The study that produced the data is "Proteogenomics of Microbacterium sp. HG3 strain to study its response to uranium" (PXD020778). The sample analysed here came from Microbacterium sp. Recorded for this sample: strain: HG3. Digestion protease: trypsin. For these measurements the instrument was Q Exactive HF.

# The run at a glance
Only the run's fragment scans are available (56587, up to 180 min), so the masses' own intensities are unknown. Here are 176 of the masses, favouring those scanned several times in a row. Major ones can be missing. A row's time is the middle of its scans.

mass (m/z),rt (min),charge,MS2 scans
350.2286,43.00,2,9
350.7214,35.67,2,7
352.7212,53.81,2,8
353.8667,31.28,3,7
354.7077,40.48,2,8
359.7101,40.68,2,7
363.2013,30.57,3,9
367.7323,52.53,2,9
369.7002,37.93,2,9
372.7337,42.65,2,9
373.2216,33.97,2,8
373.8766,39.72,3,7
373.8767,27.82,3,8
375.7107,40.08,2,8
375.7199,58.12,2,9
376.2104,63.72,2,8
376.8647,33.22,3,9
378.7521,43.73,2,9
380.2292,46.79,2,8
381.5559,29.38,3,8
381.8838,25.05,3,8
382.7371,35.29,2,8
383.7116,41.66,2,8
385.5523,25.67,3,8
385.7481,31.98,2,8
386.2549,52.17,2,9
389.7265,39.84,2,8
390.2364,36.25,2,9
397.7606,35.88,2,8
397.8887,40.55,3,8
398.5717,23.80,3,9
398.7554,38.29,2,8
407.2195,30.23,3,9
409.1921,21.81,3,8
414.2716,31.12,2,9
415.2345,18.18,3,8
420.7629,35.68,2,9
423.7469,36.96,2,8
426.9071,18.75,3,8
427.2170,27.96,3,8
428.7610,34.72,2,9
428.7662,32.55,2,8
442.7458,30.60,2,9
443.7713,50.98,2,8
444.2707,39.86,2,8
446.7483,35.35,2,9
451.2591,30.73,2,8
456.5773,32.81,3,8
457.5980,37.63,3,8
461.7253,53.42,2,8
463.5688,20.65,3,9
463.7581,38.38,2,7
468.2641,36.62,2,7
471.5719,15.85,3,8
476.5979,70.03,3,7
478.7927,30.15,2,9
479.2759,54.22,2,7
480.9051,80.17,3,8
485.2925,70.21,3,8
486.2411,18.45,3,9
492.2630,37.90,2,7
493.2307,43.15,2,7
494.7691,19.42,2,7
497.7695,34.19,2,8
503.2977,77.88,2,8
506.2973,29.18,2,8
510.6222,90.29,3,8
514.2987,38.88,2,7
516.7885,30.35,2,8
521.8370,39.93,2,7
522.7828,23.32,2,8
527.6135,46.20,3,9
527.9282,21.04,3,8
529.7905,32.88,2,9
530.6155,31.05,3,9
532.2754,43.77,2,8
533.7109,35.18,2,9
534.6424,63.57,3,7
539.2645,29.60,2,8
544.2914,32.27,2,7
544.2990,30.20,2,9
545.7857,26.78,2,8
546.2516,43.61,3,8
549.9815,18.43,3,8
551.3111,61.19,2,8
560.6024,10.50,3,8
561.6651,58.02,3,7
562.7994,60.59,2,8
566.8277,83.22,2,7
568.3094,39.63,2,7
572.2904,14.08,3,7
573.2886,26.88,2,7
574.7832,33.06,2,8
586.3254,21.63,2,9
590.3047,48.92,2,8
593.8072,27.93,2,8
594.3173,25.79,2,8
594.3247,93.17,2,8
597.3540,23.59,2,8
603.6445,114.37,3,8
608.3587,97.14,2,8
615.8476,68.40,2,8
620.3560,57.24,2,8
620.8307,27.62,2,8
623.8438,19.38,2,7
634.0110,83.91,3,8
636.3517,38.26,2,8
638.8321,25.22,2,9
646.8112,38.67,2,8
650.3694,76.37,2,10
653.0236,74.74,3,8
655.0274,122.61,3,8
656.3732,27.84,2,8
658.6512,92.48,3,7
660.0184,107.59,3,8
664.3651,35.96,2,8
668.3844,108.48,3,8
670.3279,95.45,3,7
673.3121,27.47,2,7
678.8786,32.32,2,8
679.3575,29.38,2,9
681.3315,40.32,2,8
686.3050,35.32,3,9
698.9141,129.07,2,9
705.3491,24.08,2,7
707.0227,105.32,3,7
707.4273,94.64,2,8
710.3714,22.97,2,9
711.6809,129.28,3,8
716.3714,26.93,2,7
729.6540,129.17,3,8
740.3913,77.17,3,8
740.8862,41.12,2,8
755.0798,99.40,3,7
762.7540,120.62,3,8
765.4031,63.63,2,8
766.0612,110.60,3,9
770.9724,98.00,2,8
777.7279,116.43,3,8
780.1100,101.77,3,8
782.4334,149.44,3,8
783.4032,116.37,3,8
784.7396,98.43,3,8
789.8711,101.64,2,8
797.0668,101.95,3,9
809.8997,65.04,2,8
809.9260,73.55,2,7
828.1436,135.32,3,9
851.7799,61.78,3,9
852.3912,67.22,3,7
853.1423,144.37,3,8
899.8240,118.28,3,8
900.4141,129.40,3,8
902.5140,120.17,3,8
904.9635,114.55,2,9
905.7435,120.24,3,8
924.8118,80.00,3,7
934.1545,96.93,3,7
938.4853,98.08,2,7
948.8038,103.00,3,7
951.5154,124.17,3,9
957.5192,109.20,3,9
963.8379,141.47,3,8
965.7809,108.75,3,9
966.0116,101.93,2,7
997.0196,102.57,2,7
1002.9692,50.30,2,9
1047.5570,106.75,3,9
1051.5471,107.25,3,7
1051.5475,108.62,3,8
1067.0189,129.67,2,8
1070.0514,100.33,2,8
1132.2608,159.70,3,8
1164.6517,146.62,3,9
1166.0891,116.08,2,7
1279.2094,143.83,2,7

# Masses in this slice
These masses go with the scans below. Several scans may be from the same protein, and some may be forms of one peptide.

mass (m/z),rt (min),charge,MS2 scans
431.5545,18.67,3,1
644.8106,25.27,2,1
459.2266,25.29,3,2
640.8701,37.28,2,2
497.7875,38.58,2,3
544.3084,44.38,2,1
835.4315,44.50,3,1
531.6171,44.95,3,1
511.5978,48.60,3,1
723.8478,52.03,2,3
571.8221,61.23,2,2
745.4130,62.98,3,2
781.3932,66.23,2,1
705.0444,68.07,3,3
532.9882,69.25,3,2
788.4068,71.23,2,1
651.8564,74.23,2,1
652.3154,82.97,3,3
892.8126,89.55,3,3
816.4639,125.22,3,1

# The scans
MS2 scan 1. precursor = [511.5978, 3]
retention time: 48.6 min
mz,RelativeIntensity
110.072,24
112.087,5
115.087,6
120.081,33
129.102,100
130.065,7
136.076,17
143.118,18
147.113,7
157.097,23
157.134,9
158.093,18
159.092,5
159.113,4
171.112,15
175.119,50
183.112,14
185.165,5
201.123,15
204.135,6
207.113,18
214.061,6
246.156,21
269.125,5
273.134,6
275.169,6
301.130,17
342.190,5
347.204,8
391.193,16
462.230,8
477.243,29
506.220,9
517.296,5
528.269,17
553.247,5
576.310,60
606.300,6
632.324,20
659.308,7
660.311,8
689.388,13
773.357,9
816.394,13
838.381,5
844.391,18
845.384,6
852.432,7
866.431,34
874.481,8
Best hit: RGGAWMNAIVSQSR
Probability correct: 0.99
Alternatives: nothing close
From: Peptidyl-dipeptidase Dcp (dcp, A0A4Y4B8A6, Microbacterium maritypicum)
Fragment assignments: 175.119 y1 | 477.243 y4 | 576.310 y5 | 689.388 y6 | 874.481 y8 | 342.190 b4 | 528.269 b5 | 659.308 b6 | 773.357 b7 | 844.391 b8 | 158.093 y1-NH3 | 816.394 a8 | 112.087 R-NH3 immonium | 159.092 W immonium

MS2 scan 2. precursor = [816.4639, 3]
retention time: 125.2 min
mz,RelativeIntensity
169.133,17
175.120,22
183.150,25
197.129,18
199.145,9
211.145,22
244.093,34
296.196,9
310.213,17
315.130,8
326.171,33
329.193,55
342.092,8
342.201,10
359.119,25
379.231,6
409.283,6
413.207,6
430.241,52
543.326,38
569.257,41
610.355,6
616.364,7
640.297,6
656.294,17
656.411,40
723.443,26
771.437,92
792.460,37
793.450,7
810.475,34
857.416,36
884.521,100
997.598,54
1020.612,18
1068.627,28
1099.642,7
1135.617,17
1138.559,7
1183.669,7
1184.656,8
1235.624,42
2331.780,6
Best hit: no reliable match

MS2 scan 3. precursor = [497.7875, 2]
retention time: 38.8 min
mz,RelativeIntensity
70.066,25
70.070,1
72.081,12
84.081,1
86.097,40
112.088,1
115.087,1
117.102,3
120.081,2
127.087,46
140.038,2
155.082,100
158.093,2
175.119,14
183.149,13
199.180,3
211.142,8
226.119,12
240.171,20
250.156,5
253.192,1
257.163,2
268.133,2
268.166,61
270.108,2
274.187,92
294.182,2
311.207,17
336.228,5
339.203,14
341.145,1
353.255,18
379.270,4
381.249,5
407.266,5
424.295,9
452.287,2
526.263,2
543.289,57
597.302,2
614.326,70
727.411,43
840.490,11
Best hit: GPLIAPGDVR
Probability correct: 0.99
Alternatives: nothing close
Fragment assignments: 175.119 y1 | 274.187 y2 | 543.289 y5 | 614.326 y6 | 727.411 y7 | 840.490 y8 | 155.082 b2 | 268.166 b3 | 381.249 b4 | 452.287 b5 | 158.093 y1-NH3 | 257.163 y2-NH3 | 526.263 y5-NH3 | 597.302 y6-NH3 | 250.156 b3-H2O | 127.087 a2 | 240.171 a3 | 353.255 a4 | 424.295 a5 | 183.149 internal-PL-CO | 211.142 internal-PL | 226.119 internal-APG | 270.108 internal-PGD | 339.203 internal-IAPG | 341.145 internal-APGD | 70.066 P immonium | 72.081 V immonium | 86.097 L/I immonium | 112.088 R-NH3 immonium

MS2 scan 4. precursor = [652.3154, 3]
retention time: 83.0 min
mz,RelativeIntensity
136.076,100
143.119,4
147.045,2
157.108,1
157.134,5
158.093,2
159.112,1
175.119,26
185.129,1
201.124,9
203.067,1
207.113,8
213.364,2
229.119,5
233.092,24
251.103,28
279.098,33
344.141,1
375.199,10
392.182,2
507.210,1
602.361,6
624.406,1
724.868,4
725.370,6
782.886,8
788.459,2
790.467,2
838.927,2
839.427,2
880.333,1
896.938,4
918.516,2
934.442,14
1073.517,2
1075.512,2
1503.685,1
Best hit: YDIDSSALRPWFEAER
Probability correct: 0.90
Alternatives: nothing close
From: Peptidyl-dipeptidase Dcp (dcp, A0A4Y4B8A6, Microbacterium maritypicum)
Fragment assignments: 175.119 y1 | 375.199 y3 | 934.442 y7 | 724.868 y12 2+ | 838.927 y14 2+ | 279.098 b2 | 392.182 b3 | 507.210 b4 | 157.108 y1-H2O | 158.093 y1-NH3 | 1073.517 y8-NH3 | 251.103 a2 | 157.134 internal-AL-CO | 185.129 internal-AL | 201.124 internal-DI-CO | 203.067 internal-DS | 229.119 internal-DI | 136.076 Y immonium | 725.370 y12 2+ iso1 | 839.427 y14 2+ iso1

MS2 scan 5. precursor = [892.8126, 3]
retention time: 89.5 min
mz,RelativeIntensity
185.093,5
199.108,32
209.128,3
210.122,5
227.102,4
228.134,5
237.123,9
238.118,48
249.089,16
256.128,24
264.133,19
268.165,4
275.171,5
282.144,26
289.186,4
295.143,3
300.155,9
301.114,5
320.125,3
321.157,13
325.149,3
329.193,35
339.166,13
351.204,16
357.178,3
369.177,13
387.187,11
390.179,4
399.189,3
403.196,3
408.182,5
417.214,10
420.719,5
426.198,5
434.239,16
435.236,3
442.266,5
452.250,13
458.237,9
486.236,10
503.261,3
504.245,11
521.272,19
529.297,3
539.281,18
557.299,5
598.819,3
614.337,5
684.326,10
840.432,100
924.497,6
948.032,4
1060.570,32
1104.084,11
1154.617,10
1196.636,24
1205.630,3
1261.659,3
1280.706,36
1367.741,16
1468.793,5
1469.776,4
Best hit: LGPTTSPETALALIDKLDPEREPGR
Probability correct: 0.90
Alternatives: nothing close
Fragment assignments: 329.193 y3 | 458.237 y4 | 614.337 y5 | 840.432 y7 | 420.719 y7 2+ | 1196.636 y10 | 598.819 y10 2+ | 1060.570 y19 2+ | 1104.084 y20 2+ | 1154.617 y21 2+ | 268.165 b3 | 351.204 b4-H2O | 452.250 b5-H2O | 539.281 b6-H2O | 238.118 internal-GPT-H2O | 256.128 internal-GPT | 282.144 internal-PTT-H2O | 300.155 internal-PTT | 357.178 internal-GPTT | 387.187 internal-PTTS | 399.189 internal-PETA

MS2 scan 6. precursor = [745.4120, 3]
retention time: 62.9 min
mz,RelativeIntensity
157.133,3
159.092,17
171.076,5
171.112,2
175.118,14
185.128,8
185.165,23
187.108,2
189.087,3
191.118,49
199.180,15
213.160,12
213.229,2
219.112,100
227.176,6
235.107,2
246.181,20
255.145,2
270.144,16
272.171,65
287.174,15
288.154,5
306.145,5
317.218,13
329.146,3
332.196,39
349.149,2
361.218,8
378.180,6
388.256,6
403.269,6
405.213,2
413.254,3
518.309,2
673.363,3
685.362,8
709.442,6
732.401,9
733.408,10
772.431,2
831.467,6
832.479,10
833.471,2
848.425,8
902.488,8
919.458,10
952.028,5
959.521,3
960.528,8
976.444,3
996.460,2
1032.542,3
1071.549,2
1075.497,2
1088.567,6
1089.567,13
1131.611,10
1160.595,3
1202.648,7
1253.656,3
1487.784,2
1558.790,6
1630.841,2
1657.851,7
Best hit: FAIVSSTAVARPLAGGANYAAVK
Probability correct: 0.90
Alternatives: nothing close
Fragment assignments: 246.181 y2 | 317.218 y3 | 388.256 y4 | 1131.611 y12 | 902.488 y19 2+ | 952.028 y20 2+ | 219.112 b2 | 332.196 b3 | 959.521 b20 2+ | 413.254 b4-H2O | 191.118 a2 | 306.145 internal-YAA | 349.149 internal-ANY | 405.213 internal-YAAV
Likely also present: TPEKDGYNAVQIAYGQIDPR, 3+, precursor 745.71. Ions: 175.118 y1 | 272.171 y2 | 685.362 y6 | 848.425 y7 | 919.458 y8 | 1032.542 y9

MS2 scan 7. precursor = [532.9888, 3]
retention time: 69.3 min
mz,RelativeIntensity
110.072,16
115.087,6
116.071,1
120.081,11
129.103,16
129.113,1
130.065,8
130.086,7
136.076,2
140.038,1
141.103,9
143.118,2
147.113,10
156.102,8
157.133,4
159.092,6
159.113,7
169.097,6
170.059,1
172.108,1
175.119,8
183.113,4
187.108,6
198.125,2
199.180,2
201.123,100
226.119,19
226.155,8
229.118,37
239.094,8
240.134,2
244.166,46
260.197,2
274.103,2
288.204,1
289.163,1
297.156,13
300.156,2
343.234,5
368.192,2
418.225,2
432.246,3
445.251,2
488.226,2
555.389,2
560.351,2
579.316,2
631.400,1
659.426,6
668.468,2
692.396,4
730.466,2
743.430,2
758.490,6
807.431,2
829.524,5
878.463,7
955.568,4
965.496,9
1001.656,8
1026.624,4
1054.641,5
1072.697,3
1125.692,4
Best hit: DIAPQAPVHLLVVPK
Probability correct: 0.99
Alternatives: nothing close
From: HIT domain-containing protein (NMQ05_07875, A0ACD4BAW4, Microbacterium maritypicum)
Fragment assignments: 147.113 y1 | 244.166 y2 | 343.234 y3 | 555.389 y5 | 668.468 y6 | 1001.656 y9 | 1072.697 y10 | 229.118 b2 | 300.156 b3 | 129.103 y1-H2O | 130.086 y1-NH3 | 226.155 y2-H2O | 201.123 a2 | 141.103 internal-AP-CO | 169.097 internal-AP | 198.125 internal-PQ-CO | 226.119 internal-PQ | 297.156 internal-APQ | 368.192 internal-APQA | 659.426 internal-PVHLLV | 110.072 H immonium

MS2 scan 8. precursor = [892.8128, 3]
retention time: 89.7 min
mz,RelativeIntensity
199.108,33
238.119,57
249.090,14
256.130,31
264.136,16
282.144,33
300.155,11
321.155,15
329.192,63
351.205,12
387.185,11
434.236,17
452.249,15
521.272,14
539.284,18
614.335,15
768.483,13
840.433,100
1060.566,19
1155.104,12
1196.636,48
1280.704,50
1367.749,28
The same precursor as scan 5 and at about the same time. Shared peaks include scan 5's y3, y5, y7, y10 and y19 2+.
Best hit: LGPTTSPETALALIDKLDPEREPGR
Probability correct: 0.60
Alternatives: nothing close
Fragment assignments: 329.192 y3 | 614.335 y5 | 840.433 y7 | 1196.636 y10 | 1060.566 y19 2+ | 351.205 b4-H2O | 452.249 b5-H2O | 539.284 b6-H2O | 199.108 internal-PT | 238.119 internal-GPT-H2O | 256.130 internal-GPT | 282.144 internal-PTT-H2O | 300.155 internal-PTT | 387.185 internal-PTTS

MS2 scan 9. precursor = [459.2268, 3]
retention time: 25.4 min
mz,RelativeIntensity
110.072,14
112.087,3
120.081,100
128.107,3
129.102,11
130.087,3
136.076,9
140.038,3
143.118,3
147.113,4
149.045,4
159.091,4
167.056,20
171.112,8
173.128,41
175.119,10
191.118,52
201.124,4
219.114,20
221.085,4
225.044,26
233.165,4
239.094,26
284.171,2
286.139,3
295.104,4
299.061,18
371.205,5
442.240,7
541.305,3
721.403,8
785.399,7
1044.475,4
Best hit: AFLGDSPM[Oxidation]VASHK
Probability correct: 0.99
Alternatives: nothing close
From: Histidine ammonia-lyase (hutH, A0AAJ6ANP9, Microbacterium maritypicum)
Fragment assignments: 147.113 y1 | 284.171 y2 | 371.205 y3 | 442.240 y4 | 541.305 y5 | 785.399 y7 | 1044.475 y10 | 219.114 b2 | 129.102 y1-H2O | 130.087 y1-NH3 | 721.403 y7-CH4SO | 191.118 a2 | 143.118 internal-LG-CO | 171.112 internal-LG | 286.139 internal-LGD | 110.072 H immonium | 120.081 F immonium

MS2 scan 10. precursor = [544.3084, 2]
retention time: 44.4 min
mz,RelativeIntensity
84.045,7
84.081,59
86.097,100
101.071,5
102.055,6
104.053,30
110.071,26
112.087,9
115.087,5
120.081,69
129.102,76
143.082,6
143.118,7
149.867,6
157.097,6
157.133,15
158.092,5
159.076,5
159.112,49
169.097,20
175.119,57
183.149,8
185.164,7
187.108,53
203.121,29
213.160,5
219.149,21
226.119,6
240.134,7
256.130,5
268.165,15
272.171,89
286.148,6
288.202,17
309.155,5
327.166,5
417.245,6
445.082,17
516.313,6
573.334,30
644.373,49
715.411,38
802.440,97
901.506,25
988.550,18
Best hit: VSVSAAGVEIR
Probability correct: 0.98
Alternatives: nothing close
Fragment assignments: 175.119 y1 | 288.202 y2 | 417.245 y3 | 516.313 y4 | 573.334 y5 | 644.373 y6 | 715.411 y7 | 802.440 y8 | 901.506 y9 | 988.550 y10 | 187.108 b2 | 158.092 y1-NH3 | 169.097 b2-H2O | 268.165 b3-H2O | 159.112 a2 | 115.087 internal-AA-CO | 129.102 internal-GV-CO | 143.082 internal-AA | 157.097 internal-GV | 159.076 internal-SA | 84.045 E-H2O immonium | 86.097 L/I immonium | 102.055 E immonium | 112.087 R-NH3 immonium

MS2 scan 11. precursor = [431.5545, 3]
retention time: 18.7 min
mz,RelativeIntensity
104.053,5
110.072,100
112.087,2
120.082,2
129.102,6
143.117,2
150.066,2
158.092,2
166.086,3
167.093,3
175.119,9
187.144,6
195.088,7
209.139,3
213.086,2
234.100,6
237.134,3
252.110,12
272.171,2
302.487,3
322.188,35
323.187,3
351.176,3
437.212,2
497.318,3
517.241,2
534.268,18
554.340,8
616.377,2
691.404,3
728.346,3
Best hit: GGHVTIGHPDFR
Probability correct: 0.99
Alternatives: nothing close
From: Kynureninase (PWF71_14335, A0AAJ6AMB6, Microbacterium maritypicum)
Fragment assignments: 175.119 y1 | 322.188 y2 | 437.212 y3 | 534.268 y4 | 728.346 y6 | 252.110 b3 | 351.176 b4 | 158.092 y1-NH3 | 517.241 y4-NH3 | 234.100 b3-H2O | 167.093 internal-GH-CO | 195.088 internal-GH | 209.139 internal-HV-CO | 213.086 internal-PD | 237.134 internal-HV | 110.072 H immonium | 112.087 R-NH3 immonium | 120.082 F immonium

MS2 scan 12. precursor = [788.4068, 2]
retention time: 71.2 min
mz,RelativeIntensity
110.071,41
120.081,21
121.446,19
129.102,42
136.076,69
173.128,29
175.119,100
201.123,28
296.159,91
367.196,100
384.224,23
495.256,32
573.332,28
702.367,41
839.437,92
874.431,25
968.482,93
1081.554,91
Best hit: [Gln->pyro-Glu]-QALAQLEHEGLVER
Probability correct: 0.99
Alternatives: nothing close
From: GntR family transcriptional regulator (NMQ05_16110, A0ACD4B4S7, Microbacterium maritypicum)
Fragment assignments: 175.119 y1 | 573.332 y5 | 702.367 y6 | 839.437 y7 | 968.482 y8 | 1081.554 y9 | 296.159 b3 | 367.196 b4 | 495.256 b5 | 874.431 b8 | 384.224 internal-ALAQ | 110.071 H immonium

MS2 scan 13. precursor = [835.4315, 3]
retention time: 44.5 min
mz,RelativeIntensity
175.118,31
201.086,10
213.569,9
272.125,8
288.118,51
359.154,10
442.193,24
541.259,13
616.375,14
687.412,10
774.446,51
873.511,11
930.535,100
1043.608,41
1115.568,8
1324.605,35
Best hit: SAEATVATHEQAQHLGVSAGSALLR
Probability correct: 0.90
Alternatives: nothing close
From: GntR family transcriptional regulator (NMQ05_16110, A0ACD4B4S7, Microbacterium maritypicum)
Fragment assignments: 175.118 y1 | 616.375 y6 | 687.412 y7 | 774.446 y8 | 873.511 y9 | 930.535 y10 | 1043.608 y11 | 288.118 b3 | 359.154 b4 | 1324.605 b13 | 442.193 b5-H2O | 541.259 b6-H2O | 201.086 internal-AE | 272.125 internal-AEA

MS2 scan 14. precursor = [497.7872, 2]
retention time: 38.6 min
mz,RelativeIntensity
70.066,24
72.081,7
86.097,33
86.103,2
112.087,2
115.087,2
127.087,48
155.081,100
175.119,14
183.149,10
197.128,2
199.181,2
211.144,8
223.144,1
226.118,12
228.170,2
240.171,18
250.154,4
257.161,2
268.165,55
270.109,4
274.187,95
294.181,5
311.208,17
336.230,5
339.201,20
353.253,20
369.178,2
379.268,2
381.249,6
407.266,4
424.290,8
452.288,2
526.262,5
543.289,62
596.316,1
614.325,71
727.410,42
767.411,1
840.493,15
Same precursor as scan 3 and at about the same time. Shared peaks include that scan's b4, b5, y1, y2, y5, y6, y7 and y8.
Best hit: GPLIAPGDVR
Probability correct: 0.99
Alternatives: nothing close
Fragment assignments: 175.119 y1 | 274.187 y2 | 543.289 y5 | 614.325 y6 | 727.410 y7 | 840.493 y8 | 155.081 b2 | 268.165 b3 | 381.249 b4 | 452.288 b5 | 257.161 y2-NH3 | 526.262 y5-NH3 | 596.316 y6-H2O | 250.154 b3-H2O | 127.087 a2 | 240.171 a3 | 353.253 a4 | 424.290 a5 | 183.149 internal-PL-CO | 211.144 internal-PL | 226.118 internal-APG | 270.109 internal-PGD | 339.201 internal-IAPG | 369.178 internal-PGDV | 70.066 P immonium | 72.081 V immonium | 86.097 L/I immonium | 112.087 R-NH3 immonium

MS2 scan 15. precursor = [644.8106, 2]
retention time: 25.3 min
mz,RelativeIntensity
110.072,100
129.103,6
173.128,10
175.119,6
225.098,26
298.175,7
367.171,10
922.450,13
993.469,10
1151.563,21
Best hit: HSAAPMYDQLR
Probability correct: 0.99
Alternatives: nothing close
From: GntR family transcriptional regulator (NMQ05_16110, A0ACD4B4S7, Microbacterium maritypicum)
Fragment assignments: 175.119 y1 | 922.450 y7 | 993.469 y8 | 1151.563 y10 | 225.098 b2 | 367.171 b4 | 110.072 H immonium

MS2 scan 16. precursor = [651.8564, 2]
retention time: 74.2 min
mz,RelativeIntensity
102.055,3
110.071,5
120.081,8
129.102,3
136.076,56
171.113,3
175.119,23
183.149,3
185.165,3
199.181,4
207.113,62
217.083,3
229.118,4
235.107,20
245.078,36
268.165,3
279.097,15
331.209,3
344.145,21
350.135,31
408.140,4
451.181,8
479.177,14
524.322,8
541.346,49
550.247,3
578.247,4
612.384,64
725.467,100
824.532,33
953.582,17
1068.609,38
Best hit: AYDEVLAPLGVR
Probability correct: 0.99
Alternatives: nothing close
From: Kynureninase (PWF71_14335, A0AAJ6AMB6, Microbacterium maritypicum)
Fragment assignments: 175.119 y1 | 331.209 y3 | 541.346 y5 | 612.384 y6 | 725.467 y7 | 824.532 y8 | 953.582 y9 | 1068.609 y10 | 235.107 b2 | 350.135 b3 | 479.177 b4 | 578.247 b5 | 524.322 y5-NH3 | 207.113 a2 | 451.181 a4 | 171.113 internal-LG | 217.083 internal-DE-CO | 229.118 internal-EV | 245.078 internal-DE | 268.165 internal-PLG | 279.097 internal-YD | 344.145 internal-DEV | 408.140 internal-YDE | 102.055 E immonium | 136.076 Y immonium

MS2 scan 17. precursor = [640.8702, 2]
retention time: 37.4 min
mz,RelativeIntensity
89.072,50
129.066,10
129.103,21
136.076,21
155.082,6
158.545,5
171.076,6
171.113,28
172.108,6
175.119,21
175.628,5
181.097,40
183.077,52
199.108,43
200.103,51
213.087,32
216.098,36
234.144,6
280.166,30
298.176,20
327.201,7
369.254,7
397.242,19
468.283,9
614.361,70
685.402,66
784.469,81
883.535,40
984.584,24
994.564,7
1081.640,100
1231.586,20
Best hit: AQPTVVAPIASAR
Probability correct: 0.99
Alternatives: nothing close
From: Oxidoreductase (mocA, A0A4Y4B1R4, Microbacterium maritypicum)
Fragment assignments: 175.119 y1 | 614.361 y6 | 685.402 y7 | 784.469 y8 | 883.535 y9 | 984.584 y10 | 1081.640 y11 | 200.103 b2 | 183.077 b2-NH3 | 172.108 a2 | 171.113 internal-VA | 181.097 internal-PT-H2O | 199.108 internal-PT | 280.166 internal-PTV-H2O | 298.176 internal-PTV | 397.242 internal-PTVV | 468.283 internal-PTVVA

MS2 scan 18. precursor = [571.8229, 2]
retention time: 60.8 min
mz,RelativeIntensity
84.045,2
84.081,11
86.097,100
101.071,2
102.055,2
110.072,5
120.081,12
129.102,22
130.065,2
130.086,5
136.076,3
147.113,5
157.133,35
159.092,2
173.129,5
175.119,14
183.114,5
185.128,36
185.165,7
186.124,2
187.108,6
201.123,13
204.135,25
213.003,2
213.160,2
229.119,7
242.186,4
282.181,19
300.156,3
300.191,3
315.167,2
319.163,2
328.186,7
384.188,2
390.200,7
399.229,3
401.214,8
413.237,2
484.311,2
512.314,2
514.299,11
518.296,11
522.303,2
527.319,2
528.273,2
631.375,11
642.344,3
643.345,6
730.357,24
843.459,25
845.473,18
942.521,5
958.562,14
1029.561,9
Best hit: LSVLSEIPER
Probability correct: 0.99
Alternatives: nothing close
Fragment assignments: 175.119 y1 | 401.214 y3 | 514.299 y4 | 643.345 y5 | 843.459 y7 | 942.521 y8 | 1029.561 y9 | 201.123 b2 | 300.191 b3 | 384.188 y3-NH3 | 183.114 b2-H2O | 282.181 b3-H2O | 173.129 a2 | 185.165 internal-VL-CO | 187.108 internal-SV | 213.160 internal-VL | 84.045 E-H2O immonium | 86.097 L/I immonium | 102.055 E immonium

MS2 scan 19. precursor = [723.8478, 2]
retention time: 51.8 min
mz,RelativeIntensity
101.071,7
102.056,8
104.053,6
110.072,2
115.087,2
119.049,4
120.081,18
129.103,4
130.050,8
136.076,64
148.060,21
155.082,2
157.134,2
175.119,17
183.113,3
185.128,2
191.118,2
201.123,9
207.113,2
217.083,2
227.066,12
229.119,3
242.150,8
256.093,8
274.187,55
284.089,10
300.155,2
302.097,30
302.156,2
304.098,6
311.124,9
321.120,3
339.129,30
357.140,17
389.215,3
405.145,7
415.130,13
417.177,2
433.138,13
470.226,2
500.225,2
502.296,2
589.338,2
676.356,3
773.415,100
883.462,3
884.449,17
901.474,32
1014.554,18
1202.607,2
Best hit: EDGMIQPSSIDVR
Probability correct: 0.99
Alternatives: nothing close
From: dCTP deaminase, dUMP-forming (dcd, A0A4Y4B928, Microbacterium maritypicum)
Fragment assignments: 175.119 y1 | 274.187 y2 | 389.215 y3 | 502.296 y4 | 589.338 y5 | 676.356 y6 | 773.415 y7 | 901.474 y8 | 1014.554 y9 | 1202.607 y11 | 302.097 b3 | 433.138 b4 | 883.462 y8-H2O | 884.449 y8-NH3 | 227.066 b2-H2O | 284.089 b3-H2O | 415.130 b4-H2O | 102.056 a1 | 217.083 a2 | 405.145 a4 | 183.113 internal-SI-H2O | 201.123 internal-SI | 229.119 internal-ID | 242.150 internal-IQ | 304.098 internal-DGM | 417.177 internal-DGMI | 101.071 Q immonium | 104.053 M immonium

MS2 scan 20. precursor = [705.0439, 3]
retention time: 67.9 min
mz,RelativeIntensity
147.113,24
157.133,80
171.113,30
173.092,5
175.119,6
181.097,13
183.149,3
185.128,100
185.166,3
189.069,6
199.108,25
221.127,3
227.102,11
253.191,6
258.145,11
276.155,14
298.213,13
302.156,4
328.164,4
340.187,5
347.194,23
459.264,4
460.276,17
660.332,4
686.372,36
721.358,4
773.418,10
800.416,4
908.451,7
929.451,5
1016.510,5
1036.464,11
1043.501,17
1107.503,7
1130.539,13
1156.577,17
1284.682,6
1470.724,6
Best hit: ALIPTFGEKLNENPELAEK
Probability correct: 0.99
Alternatives: nothing close
Fragment assignments: 147.113 y1 | 276.155 y2 | 347.194 y3 | 460.276 y4 | 686.372 y6 | 800.416 y7 | 929.451 y8 | 1043.501 y9 | 1156.577 y10 | 1284.682 y11 | 908.451 y16 2+ | 185.128 b2 | 298.213 b3 | 258.145 y2-H2O | 157.133 a2 | 171.113 internal-PT-CO | 181.097 internal-PT-H2O | 199.108 internal-PT | 227.102 internal-PE | 340.187 internal-PEL | 660.332 internal-PTFGEK
Likely also present: GMLAEDAFDAAAAR, 2+, precursor 704.83. Ions: 175.119 y1 | 189.069 b2 | 302.156 b3 | 459.264 y5 | 721.358 y7 | 1036.464 y10 | 1107.503 y11

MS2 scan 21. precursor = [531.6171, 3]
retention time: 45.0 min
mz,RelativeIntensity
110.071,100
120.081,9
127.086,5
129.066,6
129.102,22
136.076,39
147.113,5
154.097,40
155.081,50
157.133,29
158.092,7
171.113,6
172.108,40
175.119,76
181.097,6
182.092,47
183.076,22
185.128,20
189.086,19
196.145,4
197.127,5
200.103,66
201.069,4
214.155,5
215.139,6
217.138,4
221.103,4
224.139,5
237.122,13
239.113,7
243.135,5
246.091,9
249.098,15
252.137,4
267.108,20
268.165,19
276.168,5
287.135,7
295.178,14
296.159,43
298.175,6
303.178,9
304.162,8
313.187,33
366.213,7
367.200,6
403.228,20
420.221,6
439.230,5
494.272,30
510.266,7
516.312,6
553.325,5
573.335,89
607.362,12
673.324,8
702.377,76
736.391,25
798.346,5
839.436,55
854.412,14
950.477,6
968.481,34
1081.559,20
Relative to scan 12, the neutral mass is about 17.03 Da heavier. Recurring here: scan 12's y1, y5, y6, y7, y8 and y9. Shifted by that mass: scan 12's b3 to 313.187.
Best hit: QALAQLEHEGLVER
Probability correct: 0.99
Alternatives: nothing close
From: GntR family transcriptional regulator (NMQ05_16110, A0ACD4B4S7, Microbacterium maritypicum)
Fragment assignments: 175.119 y1 | 304.162 y2 | 403.228 y3 | 516.312 y4 | 573.335 y5 | 702.377 y6 | 839.436 y7 | 420.221 y7 2+ | 968.481 y8 | 1081.559 y9 | 200.103 b2 | 313.187 b3 | 158.092 y1-NH3 | 287.135 y2-NH3 | 950.477 y8-H2O | 182.092 b2-H2O | 183.076 b2-NH3 | 295.178 b3-H2O | 296.159 b3-NH3 | 366.213 b4-H2O | 367.200 b4-NH3 | 494.272 b5-H2O | 607.362 b6-H2O | 736.391 b7-H2O | 172.108 a2 | 157.133 internal-AL-CO | 171.113 internal-GL | 185.128 internal-AL | 215.139 internal-LE-CO | 239.113 internal-EH-CO | 243.135 internal-LE | 249.098 internal-EH-H2O | 267.108 internal-EH | 110.071 H immonium

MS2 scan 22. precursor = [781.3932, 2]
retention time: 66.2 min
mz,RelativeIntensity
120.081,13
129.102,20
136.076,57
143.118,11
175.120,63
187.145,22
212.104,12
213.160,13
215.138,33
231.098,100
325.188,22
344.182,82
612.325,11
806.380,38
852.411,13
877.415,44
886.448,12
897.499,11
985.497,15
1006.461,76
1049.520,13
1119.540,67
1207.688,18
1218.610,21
Best hit: TELVIEAGNFPTDR
Probability correct: 0.99
Alternatives: nothing close
From: Kynureninase (PWF71_14335, A0AAJ6AMB6, Microbacterium maritypicum)
Fragment assignments: 175.120 y1 | 806.380 y7 | 877.415 y8 | 1006.461 y9 | 1119.540 y10 | 1218.610 y11 | 231.098 b2 | 344.182 b3 | 213.160 internal-LV | 120.081 F immonium

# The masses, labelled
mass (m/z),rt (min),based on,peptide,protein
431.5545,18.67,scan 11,GGHVTIGHPDFR,Kynureninase (A0AAJ6AMB6)
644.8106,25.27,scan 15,HSAAPMYDQLR,GntR family transcriptional regulator (A0ACD4B4S7)
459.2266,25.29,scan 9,AFLGDSPM[Oxidation]VASHK,hutH
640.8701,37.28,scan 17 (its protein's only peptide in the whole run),AQPTVVAPIASAR,mocA (rests on one peptide)
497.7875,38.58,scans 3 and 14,GPLIAPGDVR,-
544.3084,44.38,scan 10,VSVSAAGVEIR,-
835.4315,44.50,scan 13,SAEATVATHEQAQHLGVSAGSALLR,GntR family transcriptional regulator (A0ACD4B4S7)
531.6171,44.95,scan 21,QALAQLEHEGLVER,GntR family transcriptional regulator (A0ACD4B4S7)
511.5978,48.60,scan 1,RGGAWMNAIVSQSR,dcp
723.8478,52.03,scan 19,EDGMIQPSSIDVR,dcd
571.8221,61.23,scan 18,LSVLSEIPER,-
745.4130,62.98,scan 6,FAIVSSTAVARPLAGGANYAAVK,-
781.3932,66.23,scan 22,TELVIEAGNFPTDR,Kynureninase (A0AAJ6AMB6)
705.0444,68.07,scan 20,ALIPTFGEKLNENPELAEK,-
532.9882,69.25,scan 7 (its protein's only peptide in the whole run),DIAPQAPVHLLVVPK,HIT domain-containing protein (A0ACD4BAW4) (rests on one peptide)
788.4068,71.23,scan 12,[Gln->pyro-Glu]-QALAQLEHEGLVER,GntR family transcriptional regulator (A0ACD4B4S7)
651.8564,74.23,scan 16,AYDEVLAPLGVR,Kynureninase (A0AAJ6AMB6)
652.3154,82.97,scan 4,YDIDSSALRPWFEAER,dcp
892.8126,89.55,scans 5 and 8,LGPTTSPETALALIDKLDPEREPGR,-
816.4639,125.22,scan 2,not assigned,-

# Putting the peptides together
- Scans 1 and 4: 2 peptides of Peptidyl-dipeptidase Dcp (dcp, A0A4Y4B8A6, Microbacterium maritypicum). These scans cover residues 351-366 and 424-437 of its 683 residues.
- Scans 11, 16 and 22: 3 peptides of Kynureninase (PWF71_14335, A0AAJ6AMB6, Microbacterium maritypicum). These scans cover residues 123-136, 328-339 and 350-361 of its 412 residues.
- Scans 12, 13, 15 and 21: 3 peptides of GntR family transcriptional regulator (NMQ05_16110, A0ACD4B4S7, Microbacterium maritypicum). These scans cover residues 11-21, 58-71 and 190-214 of its 270 residues.